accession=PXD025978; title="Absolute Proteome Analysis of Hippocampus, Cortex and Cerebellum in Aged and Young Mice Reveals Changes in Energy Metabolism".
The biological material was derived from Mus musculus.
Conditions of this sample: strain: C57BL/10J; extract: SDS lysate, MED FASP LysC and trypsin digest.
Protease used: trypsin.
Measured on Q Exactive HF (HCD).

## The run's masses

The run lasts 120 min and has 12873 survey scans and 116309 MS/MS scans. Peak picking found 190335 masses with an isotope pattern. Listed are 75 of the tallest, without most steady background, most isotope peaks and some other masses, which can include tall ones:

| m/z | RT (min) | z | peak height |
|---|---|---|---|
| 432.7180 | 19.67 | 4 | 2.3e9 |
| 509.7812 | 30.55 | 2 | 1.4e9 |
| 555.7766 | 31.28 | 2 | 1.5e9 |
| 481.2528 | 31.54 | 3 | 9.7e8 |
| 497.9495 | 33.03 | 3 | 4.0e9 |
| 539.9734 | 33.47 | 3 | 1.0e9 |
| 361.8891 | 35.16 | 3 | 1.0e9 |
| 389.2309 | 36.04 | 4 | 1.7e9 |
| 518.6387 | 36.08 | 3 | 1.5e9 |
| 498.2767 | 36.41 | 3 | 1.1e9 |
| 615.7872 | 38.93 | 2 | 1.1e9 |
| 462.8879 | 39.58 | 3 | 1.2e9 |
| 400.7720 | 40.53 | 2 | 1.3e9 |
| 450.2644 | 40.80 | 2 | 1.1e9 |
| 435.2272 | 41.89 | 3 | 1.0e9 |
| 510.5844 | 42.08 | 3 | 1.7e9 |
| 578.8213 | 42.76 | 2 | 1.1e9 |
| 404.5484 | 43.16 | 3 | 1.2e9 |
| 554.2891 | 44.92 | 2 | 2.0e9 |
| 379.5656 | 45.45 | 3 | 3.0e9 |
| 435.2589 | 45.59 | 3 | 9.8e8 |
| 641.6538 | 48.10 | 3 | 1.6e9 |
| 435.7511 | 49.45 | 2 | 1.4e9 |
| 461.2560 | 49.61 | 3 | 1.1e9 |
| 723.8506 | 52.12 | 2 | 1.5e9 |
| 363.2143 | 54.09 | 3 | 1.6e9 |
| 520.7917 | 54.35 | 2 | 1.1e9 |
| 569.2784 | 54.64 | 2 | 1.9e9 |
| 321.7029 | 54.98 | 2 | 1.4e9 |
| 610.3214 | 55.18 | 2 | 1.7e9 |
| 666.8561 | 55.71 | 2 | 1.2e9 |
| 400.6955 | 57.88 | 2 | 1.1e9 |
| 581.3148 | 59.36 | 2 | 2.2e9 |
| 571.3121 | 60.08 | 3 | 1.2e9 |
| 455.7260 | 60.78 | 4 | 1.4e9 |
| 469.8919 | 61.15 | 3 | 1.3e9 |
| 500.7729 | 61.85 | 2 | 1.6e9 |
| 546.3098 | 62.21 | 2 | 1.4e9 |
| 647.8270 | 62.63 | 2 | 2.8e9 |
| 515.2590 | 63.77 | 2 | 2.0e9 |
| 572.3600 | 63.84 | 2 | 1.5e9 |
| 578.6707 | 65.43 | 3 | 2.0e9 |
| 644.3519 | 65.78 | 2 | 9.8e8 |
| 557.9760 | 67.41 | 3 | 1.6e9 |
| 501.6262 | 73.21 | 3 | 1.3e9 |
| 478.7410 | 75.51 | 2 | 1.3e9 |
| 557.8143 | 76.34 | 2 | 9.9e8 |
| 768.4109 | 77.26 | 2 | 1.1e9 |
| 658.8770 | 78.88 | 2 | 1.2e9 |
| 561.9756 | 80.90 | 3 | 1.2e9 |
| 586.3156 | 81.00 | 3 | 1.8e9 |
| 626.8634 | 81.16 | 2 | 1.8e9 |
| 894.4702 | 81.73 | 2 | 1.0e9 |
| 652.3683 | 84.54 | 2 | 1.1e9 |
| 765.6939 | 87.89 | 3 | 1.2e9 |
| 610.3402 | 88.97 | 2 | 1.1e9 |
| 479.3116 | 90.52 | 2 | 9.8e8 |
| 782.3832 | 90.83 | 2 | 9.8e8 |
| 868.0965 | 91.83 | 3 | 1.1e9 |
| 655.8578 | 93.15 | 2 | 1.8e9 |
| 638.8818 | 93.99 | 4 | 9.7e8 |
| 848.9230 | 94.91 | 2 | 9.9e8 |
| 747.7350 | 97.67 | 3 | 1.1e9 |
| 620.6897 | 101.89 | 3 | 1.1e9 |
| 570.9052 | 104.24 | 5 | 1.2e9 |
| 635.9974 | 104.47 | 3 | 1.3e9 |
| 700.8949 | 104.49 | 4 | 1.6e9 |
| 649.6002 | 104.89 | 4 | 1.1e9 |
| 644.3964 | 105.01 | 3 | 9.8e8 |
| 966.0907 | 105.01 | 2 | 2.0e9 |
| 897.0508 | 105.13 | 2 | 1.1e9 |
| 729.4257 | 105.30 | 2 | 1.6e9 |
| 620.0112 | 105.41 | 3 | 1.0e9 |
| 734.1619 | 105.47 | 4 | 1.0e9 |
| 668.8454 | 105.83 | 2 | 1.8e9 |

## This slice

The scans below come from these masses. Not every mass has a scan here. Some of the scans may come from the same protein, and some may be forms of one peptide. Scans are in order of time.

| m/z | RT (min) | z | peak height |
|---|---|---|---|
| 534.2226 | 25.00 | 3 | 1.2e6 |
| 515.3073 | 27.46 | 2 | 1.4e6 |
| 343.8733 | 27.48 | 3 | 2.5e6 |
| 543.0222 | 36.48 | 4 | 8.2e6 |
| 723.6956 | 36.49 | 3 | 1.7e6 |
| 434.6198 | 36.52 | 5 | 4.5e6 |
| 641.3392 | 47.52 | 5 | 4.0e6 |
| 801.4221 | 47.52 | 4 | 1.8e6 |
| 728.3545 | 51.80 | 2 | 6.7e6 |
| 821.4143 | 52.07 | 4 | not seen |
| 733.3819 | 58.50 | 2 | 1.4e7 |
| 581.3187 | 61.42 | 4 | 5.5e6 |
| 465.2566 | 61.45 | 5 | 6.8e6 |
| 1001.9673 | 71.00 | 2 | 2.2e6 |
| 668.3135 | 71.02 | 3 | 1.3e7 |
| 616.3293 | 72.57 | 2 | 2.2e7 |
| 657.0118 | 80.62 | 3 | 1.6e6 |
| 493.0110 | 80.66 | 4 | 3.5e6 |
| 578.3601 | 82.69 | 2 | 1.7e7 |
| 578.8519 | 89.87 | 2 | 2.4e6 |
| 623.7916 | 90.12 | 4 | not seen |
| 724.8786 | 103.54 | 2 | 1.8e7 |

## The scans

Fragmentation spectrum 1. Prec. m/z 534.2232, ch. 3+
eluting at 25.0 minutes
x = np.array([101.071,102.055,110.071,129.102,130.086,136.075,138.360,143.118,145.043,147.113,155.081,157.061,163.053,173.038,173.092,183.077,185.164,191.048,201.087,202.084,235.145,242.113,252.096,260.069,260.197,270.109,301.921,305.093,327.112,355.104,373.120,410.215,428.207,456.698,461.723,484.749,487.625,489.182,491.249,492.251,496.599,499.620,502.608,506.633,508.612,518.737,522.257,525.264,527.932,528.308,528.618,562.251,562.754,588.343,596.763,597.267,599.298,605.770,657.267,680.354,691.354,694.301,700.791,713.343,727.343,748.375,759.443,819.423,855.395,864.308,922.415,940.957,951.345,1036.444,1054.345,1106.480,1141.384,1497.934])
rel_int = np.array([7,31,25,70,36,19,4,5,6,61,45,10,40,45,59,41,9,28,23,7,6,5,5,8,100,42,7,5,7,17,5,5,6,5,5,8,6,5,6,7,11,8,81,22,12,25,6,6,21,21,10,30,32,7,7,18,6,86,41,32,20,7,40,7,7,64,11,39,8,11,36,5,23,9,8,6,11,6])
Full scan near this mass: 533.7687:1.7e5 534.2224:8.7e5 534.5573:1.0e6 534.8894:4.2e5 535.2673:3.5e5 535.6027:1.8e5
Assigned peaks: 147.113 y1 | 260.197 y2 | 588.343 y5 | 691.354 y6 | 748.375 y7 | 819.423 y8 | 410.215 y8^2 | 922.415 y9 | 461.723 y9^2 | 518.737 y10^2 | 562.251 y11^2 | 605.770 y12^2 | 657.267 y13^2 | 700.791 y14^2 | 201.087 b2 | 129.102 y1-18 | 130.086 y1-17 | 1106.480 y11-17 | 596.763 y12-18^2 | 183.077 b2-18 | 270.109 b3-18 | 373.120 b4-18 | 102.055 a1 | 173.092 a2 | 163.053 int. SC-28 | 173.038 int. SC-18 | 191.048 int. SC | 202.084 int. SN | 305.093 int. SNC | 562.754 y11^2 iso1
Peptide call: EASCSSNCAGCGRDIK [0.99]
From: Actin-binding LIM protein 1 (Ablim1, Q8K4G5)

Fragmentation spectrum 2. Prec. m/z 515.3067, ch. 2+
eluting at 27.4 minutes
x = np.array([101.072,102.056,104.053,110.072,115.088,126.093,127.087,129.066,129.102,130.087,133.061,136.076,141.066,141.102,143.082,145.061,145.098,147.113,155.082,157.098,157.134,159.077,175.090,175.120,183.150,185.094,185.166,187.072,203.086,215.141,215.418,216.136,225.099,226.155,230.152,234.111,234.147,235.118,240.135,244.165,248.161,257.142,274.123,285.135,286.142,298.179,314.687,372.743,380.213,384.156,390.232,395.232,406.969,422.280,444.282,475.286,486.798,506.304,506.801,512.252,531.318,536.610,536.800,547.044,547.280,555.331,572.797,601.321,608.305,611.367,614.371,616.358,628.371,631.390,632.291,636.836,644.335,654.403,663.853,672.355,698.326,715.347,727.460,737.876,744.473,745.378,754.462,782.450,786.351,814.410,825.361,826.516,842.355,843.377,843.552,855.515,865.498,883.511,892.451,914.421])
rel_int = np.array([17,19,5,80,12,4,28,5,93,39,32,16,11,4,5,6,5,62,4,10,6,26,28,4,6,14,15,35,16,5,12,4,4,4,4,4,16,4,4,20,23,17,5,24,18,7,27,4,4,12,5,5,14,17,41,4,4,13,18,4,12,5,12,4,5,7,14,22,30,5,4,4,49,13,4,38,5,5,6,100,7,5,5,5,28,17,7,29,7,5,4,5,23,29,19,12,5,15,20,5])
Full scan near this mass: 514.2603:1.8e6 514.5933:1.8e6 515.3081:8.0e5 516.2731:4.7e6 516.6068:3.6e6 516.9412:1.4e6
Assigned peaks: 147.113 y1 | 248.161 y2 | 475.286 y4 | 631.390 y5 | 744.473 y6 | 372.743 y6^2 | 843.552 y7 | 422.280 y7^2 | 486.798 y8^2 | 187.072 b2 | 286.142 b3 | 555.331 b5 | 654.403 b6 | 782.450 b7 | 883.511 b8 | 129.102 y1-18 | 130.087 y1-17 | 230.152 y2-18 | 614.371 y5-17 | 727.460 y6-17 | 826.516 y7-17 | 865.498 b8-18 | 159.077 a2 | 754.462 a7 | 855.515 a8 | 506.304 prec-18^2 | 506.801 prec-17^2 | 101.072 imm Q | 102.056 imm E
Peptide call: GEVLRVQTK [0.99]
From: Actin-binding LIM protein 1 (Ablim1, Q8K4G5)

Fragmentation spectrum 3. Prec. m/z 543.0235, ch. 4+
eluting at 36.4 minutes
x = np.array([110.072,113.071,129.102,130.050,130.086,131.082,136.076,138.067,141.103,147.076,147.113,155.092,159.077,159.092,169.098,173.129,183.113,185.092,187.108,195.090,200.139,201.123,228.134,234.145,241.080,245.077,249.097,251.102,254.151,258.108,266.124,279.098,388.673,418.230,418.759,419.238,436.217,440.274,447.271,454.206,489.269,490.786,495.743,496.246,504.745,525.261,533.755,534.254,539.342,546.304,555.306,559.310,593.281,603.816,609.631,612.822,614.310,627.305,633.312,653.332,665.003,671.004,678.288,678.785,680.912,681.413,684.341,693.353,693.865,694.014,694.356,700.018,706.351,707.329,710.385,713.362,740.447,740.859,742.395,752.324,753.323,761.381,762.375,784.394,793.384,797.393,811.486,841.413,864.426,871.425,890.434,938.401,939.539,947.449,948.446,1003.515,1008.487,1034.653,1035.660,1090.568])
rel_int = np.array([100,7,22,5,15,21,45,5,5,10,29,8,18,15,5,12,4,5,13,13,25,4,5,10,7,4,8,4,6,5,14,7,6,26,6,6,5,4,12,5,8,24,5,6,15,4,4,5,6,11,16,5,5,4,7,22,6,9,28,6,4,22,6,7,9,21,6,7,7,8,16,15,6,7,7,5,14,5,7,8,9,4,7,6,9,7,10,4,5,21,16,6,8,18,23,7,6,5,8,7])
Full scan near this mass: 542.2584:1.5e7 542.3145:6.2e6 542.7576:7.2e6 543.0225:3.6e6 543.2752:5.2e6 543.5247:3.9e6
Assigned peaks: 147.113 y1 | 234.145 y2 | 418.230 y4 | 489.269 y5 | 713.362 y7 | 784.394 y8 | 871.425 y9 | 436.217 y9^2 | 1008.487 y10 | 504.745 y10^2 | 653.332 y13^2 | 609.631 y17^3 | 633.312 y18^3 | 671.004 y19^3 | 700.018 y20^3 | 525.261 y20^4 | 159.077 b2 | 864.426 b8 | 693.353 b13^2 | 129.102 y1-18 | 130.086 y1-17 | 495.743 y10-18^2 | 254.151 b3-18 | 684.341 b13-18^2 | 131.082 a2 | 110.072 imm H | 136.076 imm Y
Peptide call: ASLASRYDSPLHSASHAPSSK [0.99]
From: Actin-binding LIM protein 1 (Ablim1, Q8K4G5)

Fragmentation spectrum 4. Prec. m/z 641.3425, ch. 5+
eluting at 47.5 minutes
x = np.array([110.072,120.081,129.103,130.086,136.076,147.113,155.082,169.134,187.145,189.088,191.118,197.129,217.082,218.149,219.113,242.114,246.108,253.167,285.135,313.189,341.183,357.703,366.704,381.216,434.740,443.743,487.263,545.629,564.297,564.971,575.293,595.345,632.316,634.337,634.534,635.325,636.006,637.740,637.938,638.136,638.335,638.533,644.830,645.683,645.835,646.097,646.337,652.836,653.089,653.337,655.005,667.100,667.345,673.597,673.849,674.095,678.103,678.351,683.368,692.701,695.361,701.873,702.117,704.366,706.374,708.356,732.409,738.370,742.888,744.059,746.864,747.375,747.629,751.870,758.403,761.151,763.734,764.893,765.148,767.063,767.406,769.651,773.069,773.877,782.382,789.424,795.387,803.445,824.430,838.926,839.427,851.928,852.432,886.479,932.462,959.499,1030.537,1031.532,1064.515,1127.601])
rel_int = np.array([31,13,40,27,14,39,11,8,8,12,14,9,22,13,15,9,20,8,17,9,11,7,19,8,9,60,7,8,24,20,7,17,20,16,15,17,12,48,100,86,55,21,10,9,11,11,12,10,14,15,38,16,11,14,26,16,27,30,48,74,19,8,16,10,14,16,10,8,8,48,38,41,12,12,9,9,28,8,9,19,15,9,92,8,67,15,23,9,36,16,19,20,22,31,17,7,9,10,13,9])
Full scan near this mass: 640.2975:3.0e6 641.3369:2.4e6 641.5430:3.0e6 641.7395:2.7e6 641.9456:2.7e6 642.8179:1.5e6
Assigned peaks: 147.113 y1 | 218.149 y2 | 381.216 y3 | 595.345 y5 | 732.409 y6 | 366.704 y6^2 | 789.424 y7 | 886.479 y8 | 443.743 y8^2 | 487.263 y9^2 | 1030.537 y10 | 1127.601 y11 | 564.297 y11^2 | 545.629 b14^3 | 655.005 b18^3 | 692.701 b19^3 | 744.059 b21^3 | 773.069 b22^3 | 824.430 b24^3 | 129.103 y1-18 | 130.086 y1-17 | 357.703 y6-18^2 | 434.740 y8-18^2 | 253.167 b2-17 | 637.740 prec-18^5 | 637.938 prec-17^5 | 242.114 int. PGS | 110.072 imm H | 136.076 imm Y | 638.136 prec-17^5 iso1 | 638.335 prec-17^5 iso2 | 638.533 prec-17^5 iso3 | 1031.532 y10 iso1
Peptide call: LRPTRTSSESIYSRPGSSIPGSPGHTIYAK [0.90]
From: a variant or close relative of Actin-binding LIM protein 1 (Ablim1, Q8K4G5)

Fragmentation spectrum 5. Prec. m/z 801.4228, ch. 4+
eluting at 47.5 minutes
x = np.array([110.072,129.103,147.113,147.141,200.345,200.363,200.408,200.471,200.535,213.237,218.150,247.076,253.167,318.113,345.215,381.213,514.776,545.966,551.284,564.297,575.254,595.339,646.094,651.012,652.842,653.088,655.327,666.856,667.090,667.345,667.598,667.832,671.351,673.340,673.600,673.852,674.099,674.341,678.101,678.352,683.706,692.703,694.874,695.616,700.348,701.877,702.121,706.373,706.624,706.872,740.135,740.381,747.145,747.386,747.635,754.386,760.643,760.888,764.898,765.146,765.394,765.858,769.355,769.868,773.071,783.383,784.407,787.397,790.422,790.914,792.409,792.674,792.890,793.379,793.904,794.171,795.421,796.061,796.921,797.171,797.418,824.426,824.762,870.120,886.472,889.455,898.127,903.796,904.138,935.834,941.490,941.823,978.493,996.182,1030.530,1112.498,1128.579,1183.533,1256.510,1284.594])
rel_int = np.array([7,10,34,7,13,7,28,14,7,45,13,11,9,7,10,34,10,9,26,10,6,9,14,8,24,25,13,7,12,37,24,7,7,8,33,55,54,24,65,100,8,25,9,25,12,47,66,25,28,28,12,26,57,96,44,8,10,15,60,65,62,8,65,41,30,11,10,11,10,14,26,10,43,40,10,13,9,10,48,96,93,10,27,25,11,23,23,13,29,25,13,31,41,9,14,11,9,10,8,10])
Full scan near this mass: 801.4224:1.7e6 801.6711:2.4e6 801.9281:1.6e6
Same neutral mass as scan 4, at another charge and at about the same time. Recurring here: that scan's b24^3, y1, y2, y3, y5, y8, y10 and y11^2.
Assigned peaks: 147.113 y1 | 218.150 y2 | 381.213 y3 | 595.339 y5 | 886.472 y8 | 1030.530 y10 | 564.297 y11^2 | 978.493 y28^3 | 514.776 b9^2 | 692.703 b19^3 | 773.071 b22^3 | 824.426 b24^3 | 870.120 b25^3 | 903.796 b26^3 | 941.490 b27^3 | 129.103 y1-18 | 253.167 b2-17 | 796.921 prec-18^4 | 797.171 prec-17^4 | 110.072 imm H | 797.418 prec-17^4 iso1 | 824.762 b24^3 iso1 | 904.138 b26^3 iso1 | 941.823 b27^3 iso1
Peptide call: LRPTRTSSESIYSRPGSSIPGSPGHTIYAK [0.90]
From: a variant or close relative of Actin-binding LIM protein 1 (Ablim1, Q8K4G5)

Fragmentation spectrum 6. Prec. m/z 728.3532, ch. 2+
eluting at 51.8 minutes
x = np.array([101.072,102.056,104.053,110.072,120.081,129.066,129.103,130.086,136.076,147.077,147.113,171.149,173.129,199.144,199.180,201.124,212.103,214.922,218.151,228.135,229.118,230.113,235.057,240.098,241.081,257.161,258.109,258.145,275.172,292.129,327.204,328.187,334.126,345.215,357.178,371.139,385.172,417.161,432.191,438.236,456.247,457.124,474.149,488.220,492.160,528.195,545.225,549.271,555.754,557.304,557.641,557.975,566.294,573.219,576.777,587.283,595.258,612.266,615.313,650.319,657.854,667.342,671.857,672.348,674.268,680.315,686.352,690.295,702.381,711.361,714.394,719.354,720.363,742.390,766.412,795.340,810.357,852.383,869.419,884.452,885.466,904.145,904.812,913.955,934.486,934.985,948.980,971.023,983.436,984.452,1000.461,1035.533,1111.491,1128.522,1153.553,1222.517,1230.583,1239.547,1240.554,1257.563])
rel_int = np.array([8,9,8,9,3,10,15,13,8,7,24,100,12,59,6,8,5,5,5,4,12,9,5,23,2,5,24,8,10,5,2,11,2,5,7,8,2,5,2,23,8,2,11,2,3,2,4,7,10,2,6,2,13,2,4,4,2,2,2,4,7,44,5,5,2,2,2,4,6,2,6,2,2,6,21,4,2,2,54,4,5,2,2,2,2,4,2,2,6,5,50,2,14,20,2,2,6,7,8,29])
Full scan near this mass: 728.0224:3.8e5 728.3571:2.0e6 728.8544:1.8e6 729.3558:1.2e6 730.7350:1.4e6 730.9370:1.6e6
Assigned peaks: 147.113 y1 | 275.172 y2 | 438.236 y3 | 566.294 y4 | 667.342 y5 | 766.412 y6 | 869.419 y7 | 1000.461 y8 | 1128.522 y9 | 1257.563 y10 | 199.144 b2 | 328.187 b3 | 456.247 b4 | 587.283 b5 | 690.295 b6 | 129.103 y1-18 | 130.086 y1-17 | 257.161 y2-18 | 258.145 y2-17 | 549.271 y4-17 | 650.319 y5-17 | 983.436 y8-17 | 1111.491 y9-17 | 555.754 y9-18^2 | 1239.547 y10-18 | 171.149 a2 | 719.354 prec-18^2 | 173.129 int. VT-28 | 201.124 int. VT | 212.103 int. TQ-18 | 229.118 int. VE | 230.113 int. TQ | 235.057 int. MC | 240.098 int. EQ-18 | 258.109 int. EQ | 292.129 int. QY | 334.126 int. MCV | 357.178 int. VEQ | 432.191 int. CVTQ | 488.220 int. VEQM | 492.160 int. EQMC | 101.072 imm Q | 102.056 imm E | 104.053 imm M | 136.076 imm Y | 1240.554 y10-18 iso1
Peptide call: VVEQMCVTQYQK [0.99]
From: Major prion protein (Prnp, P04925)

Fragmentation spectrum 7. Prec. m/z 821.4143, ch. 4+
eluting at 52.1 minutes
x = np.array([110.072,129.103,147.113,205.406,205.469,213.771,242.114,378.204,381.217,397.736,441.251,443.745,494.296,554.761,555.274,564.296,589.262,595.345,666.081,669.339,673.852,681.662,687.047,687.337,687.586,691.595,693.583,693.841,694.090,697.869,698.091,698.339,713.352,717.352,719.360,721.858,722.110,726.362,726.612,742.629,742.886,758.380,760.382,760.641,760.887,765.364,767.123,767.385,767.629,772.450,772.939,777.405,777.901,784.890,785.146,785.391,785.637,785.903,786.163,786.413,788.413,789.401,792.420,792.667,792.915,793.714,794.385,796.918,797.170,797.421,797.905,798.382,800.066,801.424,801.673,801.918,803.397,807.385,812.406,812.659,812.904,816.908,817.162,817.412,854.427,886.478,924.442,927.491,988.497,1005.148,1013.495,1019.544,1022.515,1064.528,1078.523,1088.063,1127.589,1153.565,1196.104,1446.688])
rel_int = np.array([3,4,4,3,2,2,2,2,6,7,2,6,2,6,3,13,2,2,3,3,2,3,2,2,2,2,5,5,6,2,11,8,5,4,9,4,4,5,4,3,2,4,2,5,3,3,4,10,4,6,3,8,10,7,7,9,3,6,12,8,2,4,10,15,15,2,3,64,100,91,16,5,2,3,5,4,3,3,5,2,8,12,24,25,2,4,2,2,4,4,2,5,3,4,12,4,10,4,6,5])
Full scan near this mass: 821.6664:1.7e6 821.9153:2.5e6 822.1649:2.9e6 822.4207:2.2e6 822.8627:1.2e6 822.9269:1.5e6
Assigned peaks: 147.113 y1 | 381.217 y3 | 494.296 y4 | 595.345 y5 | 886.478 y8 | 443.745 y8^2 | 1127.589 y11 | 564.296 y11^2 | 1088.063 y21^2 | 1196.104 y23^2 | 1005.148 y28^3 | 554.761 b9^2 | 681.662 b18^3 | 1078.523 b19^2 | 719.360 b19^3 | 1022.515 b28^3 | 129.103 y1-18 | 1013.495 y10-17 | 397.736 b7-98^2 | 441.251 b8-98^2 | 796.918 prec-98^4 | 816.908 prec-18^4 | 817.162 prec-17^4 | 242.114 int. PGS | 378.204 int. TIY | 669.339 int. PGHTIY | 110.072 imm H | 797.170 prec-98^4 iso1 | 797.421 prec-98^4 iso2 | 817.412 prec-17^4 iso1
Peptide call: LRPTRTS[Phospho]SESIYSRPGSSIPGSPGHTIYAK [0.45] or LRPT[Phospho]RTSSESIYSRPGSSIPGSPGHTIYAK [0.25] or LRPTRT[Phospho]SSESIYSRPGSSIPGSPGHTIYAK [0.10]
Too few site-determining ions to place the modification firmly.
From: a variant or close relative of Actin-binding LIM protein 1 (Ablim1, Q8K4G5), if the peptide is right

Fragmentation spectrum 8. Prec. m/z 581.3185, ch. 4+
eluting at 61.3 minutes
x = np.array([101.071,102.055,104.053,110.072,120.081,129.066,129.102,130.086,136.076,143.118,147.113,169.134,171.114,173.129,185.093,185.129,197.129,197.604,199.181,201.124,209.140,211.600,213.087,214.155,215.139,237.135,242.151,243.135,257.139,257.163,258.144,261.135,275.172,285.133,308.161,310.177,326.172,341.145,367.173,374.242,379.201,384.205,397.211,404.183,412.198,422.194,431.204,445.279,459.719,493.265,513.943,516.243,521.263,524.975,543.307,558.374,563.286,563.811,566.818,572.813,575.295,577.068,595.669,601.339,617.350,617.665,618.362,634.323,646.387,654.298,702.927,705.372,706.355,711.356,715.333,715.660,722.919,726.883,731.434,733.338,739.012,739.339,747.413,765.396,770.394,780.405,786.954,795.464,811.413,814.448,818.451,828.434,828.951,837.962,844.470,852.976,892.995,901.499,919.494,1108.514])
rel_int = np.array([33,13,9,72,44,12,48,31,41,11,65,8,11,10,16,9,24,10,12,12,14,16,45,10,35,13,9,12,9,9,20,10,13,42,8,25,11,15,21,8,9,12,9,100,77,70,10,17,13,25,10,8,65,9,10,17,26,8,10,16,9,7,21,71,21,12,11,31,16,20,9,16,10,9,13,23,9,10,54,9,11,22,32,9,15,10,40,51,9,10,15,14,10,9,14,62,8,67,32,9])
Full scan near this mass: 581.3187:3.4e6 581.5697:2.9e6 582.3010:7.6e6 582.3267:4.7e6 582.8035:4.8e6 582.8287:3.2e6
Assigned peaks: 147.113 y1 | 310.177 y2 | 646.387 y10^2 | 702.927 y11^2 | 731.434 y12^2 | 795.464 y13^2 | 852.976 y14^2 | 901.499 y15^2 | 601.339 y15^3 | 285.133 b2 | 422.194 b3 | 211.600 b3^2 | 521.263 b4 | 261.135 b4^2 | 733.338 b6 | 367.173 b6^2 | 431.204 b7^2 | 459.719 b8^2 | 711.356 b12^2 | 129.102 y1-18 | 130.086 y1-17 | 722.919 y12-17^2 | 786.954 y13-17^2 | 844.470 y14-17^2 | 892.995 y15-17^2 | 404.183 b3-18 | 715.333 b6-18 | 780.405 b13-18^2 | 257.139 a2 | 493.265 a4 | 577.068 prec-17^4 | 143.118 int. GI-28 | 169.134 int. VP-28 | 171.114 int. GI | 185.093 int. PD-28 | 197.129 int. VP | 209.140 int. HV-28 | 213.087 int. PD | 237.135 int. HV | 341.145 int. PDQ | 384.205 int. FHV | 101.071 imm Q | 110.072 imm H | 120.081 imm F | 136.076 imm Y
Peptide call: HFHVPDQGINIYRKPPIYK [0.99]
From: Actin-binding LIM protein 1 (Ablim1, Q8K4G5)

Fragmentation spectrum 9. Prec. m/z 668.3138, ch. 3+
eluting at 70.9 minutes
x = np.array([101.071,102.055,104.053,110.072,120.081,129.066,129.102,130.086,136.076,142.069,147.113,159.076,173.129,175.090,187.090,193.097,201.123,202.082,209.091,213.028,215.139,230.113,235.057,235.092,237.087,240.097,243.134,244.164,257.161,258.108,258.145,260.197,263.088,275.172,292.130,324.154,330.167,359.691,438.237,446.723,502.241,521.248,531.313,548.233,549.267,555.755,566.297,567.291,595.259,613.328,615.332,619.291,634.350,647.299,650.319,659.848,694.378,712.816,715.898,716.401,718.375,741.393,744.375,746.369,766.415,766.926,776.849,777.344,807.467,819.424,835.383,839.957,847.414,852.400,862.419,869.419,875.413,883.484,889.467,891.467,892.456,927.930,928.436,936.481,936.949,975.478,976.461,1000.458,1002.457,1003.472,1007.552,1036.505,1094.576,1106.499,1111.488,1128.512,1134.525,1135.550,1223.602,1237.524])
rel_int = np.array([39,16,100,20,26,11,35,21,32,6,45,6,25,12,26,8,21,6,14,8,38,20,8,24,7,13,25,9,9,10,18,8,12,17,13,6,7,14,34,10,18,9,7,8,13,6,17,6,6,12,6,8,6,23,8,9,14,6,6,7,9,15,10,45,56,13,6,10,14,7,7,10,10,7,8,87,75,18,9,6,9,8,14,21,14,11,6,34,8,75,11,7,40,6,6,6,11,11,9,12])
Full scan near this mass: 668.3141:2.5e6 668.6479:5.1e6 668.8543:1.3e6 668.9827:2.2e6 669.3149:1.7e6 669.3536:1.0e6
Compared with scan 6, the neutral mass is about 547.23 Da heavier. Shared peaks include scan 6's y1, y2, y3, y4, y6, y7, y8 and y9. Shifted by that mass: that scan's b2 to 746.369 (b6 here), b3 to 875.413 (b7 here), b4 to 1003.472 (b8 here), b5 to 1134.525 (b9 here), b6 to 1237.524 (b10 here).
Assigned peaks: 147.113 y1 | 275.172 y2 | 438.237 y3 | 566.297 y4 | 766.415 y6 | 869.419 y7 | 1000.458 y8 | 1128.512 y9 | 263.088 b2 | 548.233 b4 | 647.299 b5 | 324.154 b5^2 | 746.369 b6 | 875.413 b7 | 1003.472 b8 | 502.241 b8^2 | 1134.525 b9 | 1237.524 b10 | 129.102 y1-18 | 130.086 y1-17 | 257.161 y2-18 | 258.145 y2-17 | 549.267 y4-17 | 650.319 y5-17 | 852.400 y7-17 | 1111.488 y9-17 | 555.755 y9-18^2 | 862.419 y14-17^2 | 927.930 y15-17^2 | 235.092 a2 | 718.375 a6 | 847.414 a7 | 975.478 a8 | 173.129 int. VT-28 | 201.123 int. VT | 230.113 int. TQ | 235.057 int. MC | 240.097 int. EQ-18 | 258.108 int. EQ | 292.130 int. QY | 101.071 imm Q | 102.055 imm E | 104.053 imm M | 136.076 imm Y | 928.436 y15-17^2 iso1
Peptide call: MMERVVEQMCVTQYQK [0.99]
From: Major prion protein (Prnp, P04925)

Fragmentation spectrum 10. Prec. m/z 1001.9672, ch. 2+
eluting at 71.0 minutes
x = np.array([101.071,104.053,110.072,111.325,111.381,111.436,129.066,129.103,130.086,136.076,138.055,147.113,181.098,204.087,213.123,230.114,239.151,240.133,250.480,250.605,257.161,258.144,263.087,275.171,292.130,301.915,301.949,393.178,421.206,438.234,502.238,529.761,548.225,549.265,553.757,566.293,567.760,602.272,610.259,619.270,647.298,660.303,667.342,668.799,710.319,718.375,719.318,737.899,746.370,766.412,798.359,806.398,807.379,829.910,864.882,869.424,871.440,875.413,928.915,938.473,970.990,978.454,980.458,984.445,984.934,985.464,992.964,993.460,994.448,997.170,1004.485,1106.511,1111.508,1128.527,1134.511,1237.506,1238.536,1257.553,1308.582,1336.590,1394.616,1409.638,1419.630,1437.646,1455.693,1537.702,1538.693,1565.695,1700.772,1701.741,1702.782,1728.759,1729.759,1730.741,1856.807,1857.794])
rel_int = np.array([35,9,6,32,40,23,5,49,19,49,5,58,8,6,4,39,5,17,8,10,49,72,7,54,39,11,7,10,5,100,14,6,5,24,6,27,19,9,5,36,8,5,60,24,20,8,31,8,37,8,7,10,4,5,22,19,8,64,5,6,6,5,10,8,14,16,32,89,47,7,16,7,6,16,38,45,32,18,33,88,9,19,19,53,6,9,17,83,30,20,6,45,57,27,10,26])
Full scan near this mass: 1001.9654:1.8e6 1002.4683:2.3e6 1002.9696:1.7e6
The same neutral mass as scan 9, in a different charge state and at about the same time. Shared peaks include scan 9's b10, y1, y2, y3, y4, y6, y7 and y9.
Assigned peaks: 147.113 y1 | 275.171 y2 | 438.234 y3 | 566.293 y4 | 667.342 y5 | 766.412 y6 | 869.424 y7 | 1128.527 y9 | 1257.553 y10 | 1455.693 y12 | 806.398 y13^2 | 263.087 b2 | 548.225 b4 | 647.298 b5 | 746.370 b6 | 875.413 b7 | 502.238 b8^2 | 1134.511 b9 | 567.760 b9^2 | 1237.506 b10 | 619.270 b10^2 | 1336.590 b11 | 668.799 b11^2 | 1437.646 b12 | 719.318 b12^2 | 1565.695 b13 | 1728.759 b14 | 864.882 b14^2 | 1856.807 b15 | 928.915 b15^2 | 129.103 y1-18 | 130.086 y1-17 | 257.161 y2-18 | 258.144 y2-17 | 421.206 y3-17 | 549.265 y4-17 | 1111.508 y9-17 | 985.464 b8-18 | 610.259 b10-18^2 | 1419.630 b12-18 | 710.319 b12-18^2 | 718.375 a6 | 1106.511 a9 | 1409.638 a12 | 1537.702 a13 | 1700.772 a14 | 992.964 prec-18^2 | 993.460 prec-17^2 | 230.114 int. TQ | 292.130 int. QY | 393.178 int. TQY | 101.071 imm Q | 104.053 imm M | 136.076 imm Y | 1538.693 a13 iso1 | 1729.759 b14 iso1
Peptide call: MMERVVEQMCVTQYQK [0.99]
From: Major prion protein (Prnp, P04925)

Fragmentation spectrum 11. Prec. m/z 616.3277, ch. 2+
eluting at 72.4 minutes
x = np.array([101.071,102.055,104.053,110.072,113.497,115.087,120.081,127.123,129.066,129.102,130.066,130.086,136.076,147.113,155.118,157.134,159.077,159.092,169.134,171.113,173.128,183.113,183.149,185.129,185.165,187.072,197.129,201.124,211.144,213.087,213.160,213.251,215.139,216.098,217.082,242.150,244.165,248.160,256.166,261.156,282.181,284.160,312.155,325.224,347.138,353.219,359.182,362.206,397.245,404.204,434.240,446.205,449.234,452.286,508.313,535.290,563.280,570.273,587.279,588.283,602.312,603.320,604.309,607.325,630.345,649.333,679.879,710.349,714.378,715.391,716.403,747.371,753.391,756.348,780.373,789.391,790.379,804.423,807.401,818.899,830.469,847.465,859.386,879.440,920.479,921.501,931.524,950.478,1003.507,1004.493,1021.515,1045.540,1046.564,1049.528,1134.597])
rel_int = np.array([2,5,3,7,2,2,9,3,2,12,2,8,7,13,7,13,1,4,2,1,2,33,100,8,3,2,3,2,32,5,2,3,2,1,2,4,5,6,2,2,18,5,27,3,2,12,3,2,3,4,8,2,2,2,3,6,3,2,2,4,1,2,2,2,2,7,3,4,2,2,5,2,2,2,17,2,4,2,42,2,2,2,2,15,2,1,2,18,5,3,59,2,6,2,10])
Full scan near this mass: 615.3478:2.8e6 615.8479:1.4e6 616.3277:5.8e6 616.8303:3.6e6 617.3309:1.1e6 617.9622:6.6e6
Assigned peaks: nothing assigned
Peptide call: none found

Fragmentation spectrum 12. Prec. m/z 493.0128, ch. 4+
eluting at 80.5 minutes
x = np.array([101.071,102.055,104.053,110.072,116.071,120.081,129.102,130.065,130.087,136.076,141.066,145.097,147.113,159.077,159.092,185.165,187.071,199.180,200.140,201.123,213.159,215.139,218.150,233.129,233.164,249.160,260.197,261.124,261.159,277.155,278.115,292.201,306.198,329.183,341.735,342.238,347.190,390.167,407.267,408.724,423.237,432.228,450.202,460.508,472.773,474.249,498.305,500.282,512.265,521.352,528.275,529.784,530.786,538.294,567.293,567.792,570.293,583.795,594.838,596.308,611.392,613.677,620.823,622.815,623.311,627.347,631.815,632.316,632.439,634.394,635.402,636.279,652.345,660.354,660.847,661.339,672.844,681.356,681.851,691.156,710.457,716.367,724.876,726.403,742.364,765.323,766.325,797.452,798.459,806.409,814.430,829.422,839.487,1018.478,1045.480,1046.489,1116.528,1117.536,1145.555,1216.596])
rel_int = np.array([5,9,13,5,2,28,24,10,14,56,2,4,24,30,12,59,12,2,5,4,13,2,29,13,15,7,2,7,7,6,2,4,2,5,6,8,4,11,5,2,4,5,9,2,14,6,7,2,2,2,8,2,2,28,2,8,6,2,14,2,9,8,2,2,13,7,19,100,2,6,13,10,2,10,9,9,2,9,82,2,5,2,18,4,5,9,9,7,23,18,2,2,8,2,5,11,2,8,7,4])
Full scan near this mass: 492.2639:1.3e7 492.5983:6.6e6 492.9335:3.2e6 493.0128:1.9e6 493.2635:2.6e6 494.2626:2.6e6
Assigned peaks: 147.113 y1 | 423.237 y7^2 | 472.773 y8^2 | 538.294 y9^2 | 594.838 y10^2 | 660.354 y11^2 | 724.876 y12^2 | 806.409 y13^2 | 261.159 b2 | 570.293 b14^3 | 129.102 y1-18 | 130.087 y1-17 | 529.784 y9-17^2 | 716.367 y12-17^2 | 233.164 a2 | 390.167 int. PYE | 102.055 imm E | 104.053 imm M | 120.081 imm F | 136.076 imm Y
Peptide call: IFPYEMLMVTNRGRNK [0.90]
From: Actin-binding LIM protein 1 (Ablim1, Q8K4G5)
Likely co-fragmented peptide: LVERLVEWCEAK, 3+, precursor 492.26. Ions: 213.159 b2 | 218.150 y2 | 347.190 y3 | 450.202 y4 | 498.305 b4 | 636.279 y5 | 710.457 b6 | 765.323 y6

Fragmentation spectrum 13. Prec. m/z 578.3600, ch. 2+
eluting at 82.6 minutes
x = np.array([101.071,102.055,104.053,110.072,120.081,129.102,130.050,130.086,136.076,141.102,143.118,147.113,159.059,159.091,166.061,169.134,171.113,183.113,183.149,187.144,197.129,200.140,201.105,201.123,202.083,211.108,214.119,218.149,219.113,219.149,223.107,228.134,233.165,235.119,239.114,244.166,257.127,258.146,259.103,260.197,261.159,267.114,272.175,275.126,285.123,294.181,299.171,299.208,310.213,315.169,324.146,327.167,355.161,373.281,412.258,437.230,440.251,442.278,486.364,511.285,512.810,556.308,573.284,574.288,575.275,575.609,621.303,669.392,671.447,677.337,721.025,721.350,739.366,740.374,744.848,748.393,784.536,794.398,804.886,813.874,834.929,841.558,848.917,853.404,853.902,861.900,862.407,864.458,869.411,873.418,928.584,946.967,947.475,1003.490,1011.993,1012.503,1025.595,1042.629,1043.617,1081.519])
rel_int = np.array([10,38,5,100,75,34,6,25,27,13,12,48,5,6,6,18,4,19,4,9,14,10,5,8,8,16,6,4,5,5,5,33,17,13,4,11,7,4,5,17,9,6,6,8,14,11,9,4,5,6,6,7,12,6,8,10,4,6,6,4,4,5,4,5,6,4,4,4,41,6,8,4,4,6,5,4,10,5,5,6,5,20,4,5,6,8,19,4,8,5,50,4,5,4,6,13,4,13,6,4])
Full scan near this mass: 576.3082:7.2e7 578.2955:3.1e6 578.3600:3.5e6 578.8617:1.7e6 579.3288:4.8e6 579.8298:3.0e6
Assigned peaks: 147.113 y1 | 260.197 y2 | 373.281 y3 | 486.364 y4 | 671.447 y6 | 784.536 y7 | 841.558 y8 | 928.584 y9 | 1042.629 y10 | 228.134 b2 | 315.169 b3 | 129.102 y1-18 | 130.086 y1-17 | 1025.595 y10-17 | 512.810 y10-18^2 | 211.108 b2-17 | 355.161 b4-17 | 200.140 a2 | 258.146 int. SGL | 259.103 int. NSG | 299.171 int. LGQ | 412.258 int. LGQL | 101.071 imm Q
Peptide call: LNSGLGQLILK [0.99]
From: Actin-binding LIM protein 1 (Ablim1, Q8K4G5)

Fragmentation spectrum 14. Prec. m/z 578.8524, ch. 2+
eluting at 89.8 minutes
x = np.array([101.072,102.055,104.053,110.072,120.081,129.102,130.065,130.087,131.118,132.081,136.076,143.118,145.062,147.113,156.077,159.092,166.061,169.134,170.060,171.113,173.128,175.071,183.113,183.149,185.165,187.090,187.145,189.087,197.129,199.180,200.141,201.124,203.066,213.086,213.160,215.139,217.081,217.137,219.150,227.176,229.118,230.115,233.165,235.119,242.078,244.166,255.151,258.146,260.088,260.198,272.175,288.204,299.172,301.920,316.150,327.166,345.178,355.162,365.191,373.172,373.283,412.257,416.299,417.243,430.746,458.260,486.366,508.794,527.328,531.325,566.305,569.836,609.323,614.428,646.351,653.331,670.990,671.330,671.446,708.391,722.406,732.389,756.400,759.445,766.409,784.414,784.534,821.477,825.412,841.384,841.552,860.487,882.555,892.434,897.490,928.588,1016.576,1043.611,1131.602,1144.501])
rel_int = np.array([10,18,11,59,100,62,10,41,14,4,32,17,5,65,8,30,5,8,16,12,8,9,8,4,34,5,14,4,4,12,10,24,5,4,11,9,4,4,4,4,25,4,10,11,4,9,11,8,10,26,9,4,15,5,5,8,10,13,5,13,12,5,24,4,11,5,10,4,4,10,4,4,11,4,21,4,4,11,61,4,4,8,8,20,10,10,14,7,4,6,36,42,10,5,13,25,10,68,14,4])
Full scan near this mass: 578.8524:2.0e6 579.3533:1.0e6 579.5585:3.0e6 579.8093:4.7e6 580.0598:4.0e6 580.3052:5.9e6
Against scan 13, the neutral mass is about 0.98 Da heavier. Shared peaks include scan 13's y1, y2, y3, y4, y6, y7, y8 and y9. Shifted by that mass: scan 13's b2 to 229.118, b3 to 316.150, y10 to 1043.611.
Assigned peaks: 147.113 y1 | 260.198 y2 | 373.283 y3 | 486.366 y4 | 614.428 y5 | 671.446 y6 | 784.534 y7 | 841.552 y8 | 928.588 y9 | 1043.611 y10 | 229.118 b2 | 316.150 b3 | 373.172 b4 | 671.330 b7 | 784.414 b8 | 129.102 y1-18 | 130.087 y1-17 | 355.162 b4-18 | 653.331 b7-18 | 766.409 b8-18 | 201.124 a2 | 345.178 a4 | 242.078 int. N[Deamidated]SG-18 | 258.146 int. SGL | 260.088 int. N[Deamidated]SG | 299.172 int. LGQ | 412.257 int. LGQL | 101.072 imm Q
Peptide call: LN[Deamidated]SGLGQLILK [0.99]
From: Actin-binding LIM protein 1 (Ablim1, Q8K4G5)

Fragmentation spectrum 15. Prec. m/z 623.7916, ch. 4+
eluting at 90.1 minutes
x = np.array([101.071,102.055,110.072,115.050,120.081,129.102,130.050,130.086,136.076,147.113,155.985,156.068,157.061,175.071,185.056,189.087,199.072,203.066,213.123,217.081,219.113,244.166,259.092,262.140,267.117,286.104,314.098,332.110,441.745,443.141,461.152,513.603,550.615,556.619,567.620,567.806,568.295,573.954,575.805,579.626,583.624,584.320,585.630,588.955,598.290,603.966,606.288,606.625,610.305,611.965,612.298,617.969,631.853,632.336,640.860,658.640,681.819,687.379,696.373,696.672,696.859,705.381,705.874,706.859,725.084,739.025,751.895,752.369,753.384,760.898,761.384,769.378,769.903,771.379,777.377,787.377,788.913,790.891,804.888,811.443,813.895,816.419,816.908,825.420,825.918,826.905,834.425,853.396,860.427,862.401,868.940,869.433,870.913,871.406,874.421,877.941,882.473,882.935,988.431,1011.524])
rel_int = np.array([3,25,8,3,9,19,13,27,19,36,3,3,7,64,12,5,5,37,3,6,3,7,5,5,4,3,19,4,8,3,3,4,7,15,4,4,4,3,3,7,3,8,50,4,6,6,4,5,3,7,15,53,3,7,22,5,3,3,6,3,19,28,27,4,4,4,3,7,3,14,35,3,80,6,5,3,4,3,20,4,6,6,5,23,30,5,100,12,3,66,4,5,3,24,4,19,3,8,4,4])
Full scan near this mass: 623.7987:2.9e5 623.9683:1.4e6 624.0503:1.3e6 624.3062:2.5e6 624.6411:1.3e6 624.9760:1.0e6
Assigned peaks: nothing assigned
Peptide call: unknown

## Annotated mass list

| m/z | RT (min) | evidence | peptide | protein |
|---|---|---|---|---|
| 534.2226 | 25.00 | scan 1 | EASCSSNCAGCGRDIK | Ablim1 |
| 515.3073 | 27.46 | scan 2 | GEVLRVQTK | Ablim1 |
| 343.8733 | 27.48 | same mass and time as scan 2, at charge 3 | GEVLRVQTK | Ablim1 |
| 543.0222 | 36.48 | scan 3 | ASLASRYDSPLHSASHAPSSK | Ablim1 |
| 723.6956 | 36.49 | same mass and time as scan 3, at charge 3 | ASLASRYDSPLHSASHAPSSK | Ablim1 |
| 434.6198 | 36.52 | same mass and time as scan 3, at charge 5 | ASLASRYDSPLHSASHAPSSK | Ablim1 |
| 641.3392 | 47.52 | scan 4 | LRPTRTSSESIYSRPGSSIPGSPGHTIYAK | a variant or close relative of Ablim1 |
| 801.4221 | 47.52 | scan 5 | LRPTRTSSESIYSRPGSSIPGSPGHTIYAK | a variant or close relative of Ablim1 |
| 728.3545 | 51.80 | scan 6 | VVEQMCVTQYQK | Prnp |
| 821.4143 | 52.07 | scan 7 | LRPTRTS[Phospho]SESIYSRPGSSIPGSPGHTIYAK (only a guess) | a variant or close relative of Ablim1, if the peptide is right |
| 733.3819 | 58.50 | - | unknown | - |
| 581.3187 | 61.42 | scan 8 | HFHVPDQGINIYRKPPIYK | Ablim1 |
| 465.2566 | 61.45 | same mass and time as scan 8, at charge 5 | HFHVPDQGINIYRKPPIYK | Ablim1 |
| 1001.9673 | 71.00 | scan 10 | MMERVVEQMCVTQYQK | Prnp |
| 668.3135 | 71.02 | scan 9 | MMERVVEQMCVTQYQK | Prnp |
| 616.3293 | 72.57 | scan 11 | unknown | - |
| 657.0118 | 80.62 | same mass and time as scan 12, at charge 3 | IFPYEMLMVTNRGRNK | Ablim1 |
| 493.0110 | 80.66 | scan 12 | IFPYEMLMVTNRGRNK | Ablim1 |
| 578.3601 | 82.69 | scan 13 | LNSGLGQLILK | Ablim1 |
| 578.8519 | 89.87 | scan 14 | LN[Deamidated]SGLGQLILK | Ablim1 |
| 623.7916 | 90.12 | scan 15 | unknown | - |
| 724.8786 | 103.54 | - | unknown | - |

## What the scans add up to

- Scans 1, 2, 3, 4, 5, 8, 12, 13 and 14: 7 peptides of Actin-binding LIM protein 1 (Ablim1, Q8K4G5) or of its close relatives. Scan 7 may belong here too.
- Scans 6, 9 and 10: 2 peptides of Major prion protein (Prnp, P04925). These scans cover residues 204-219 of its 254 residues.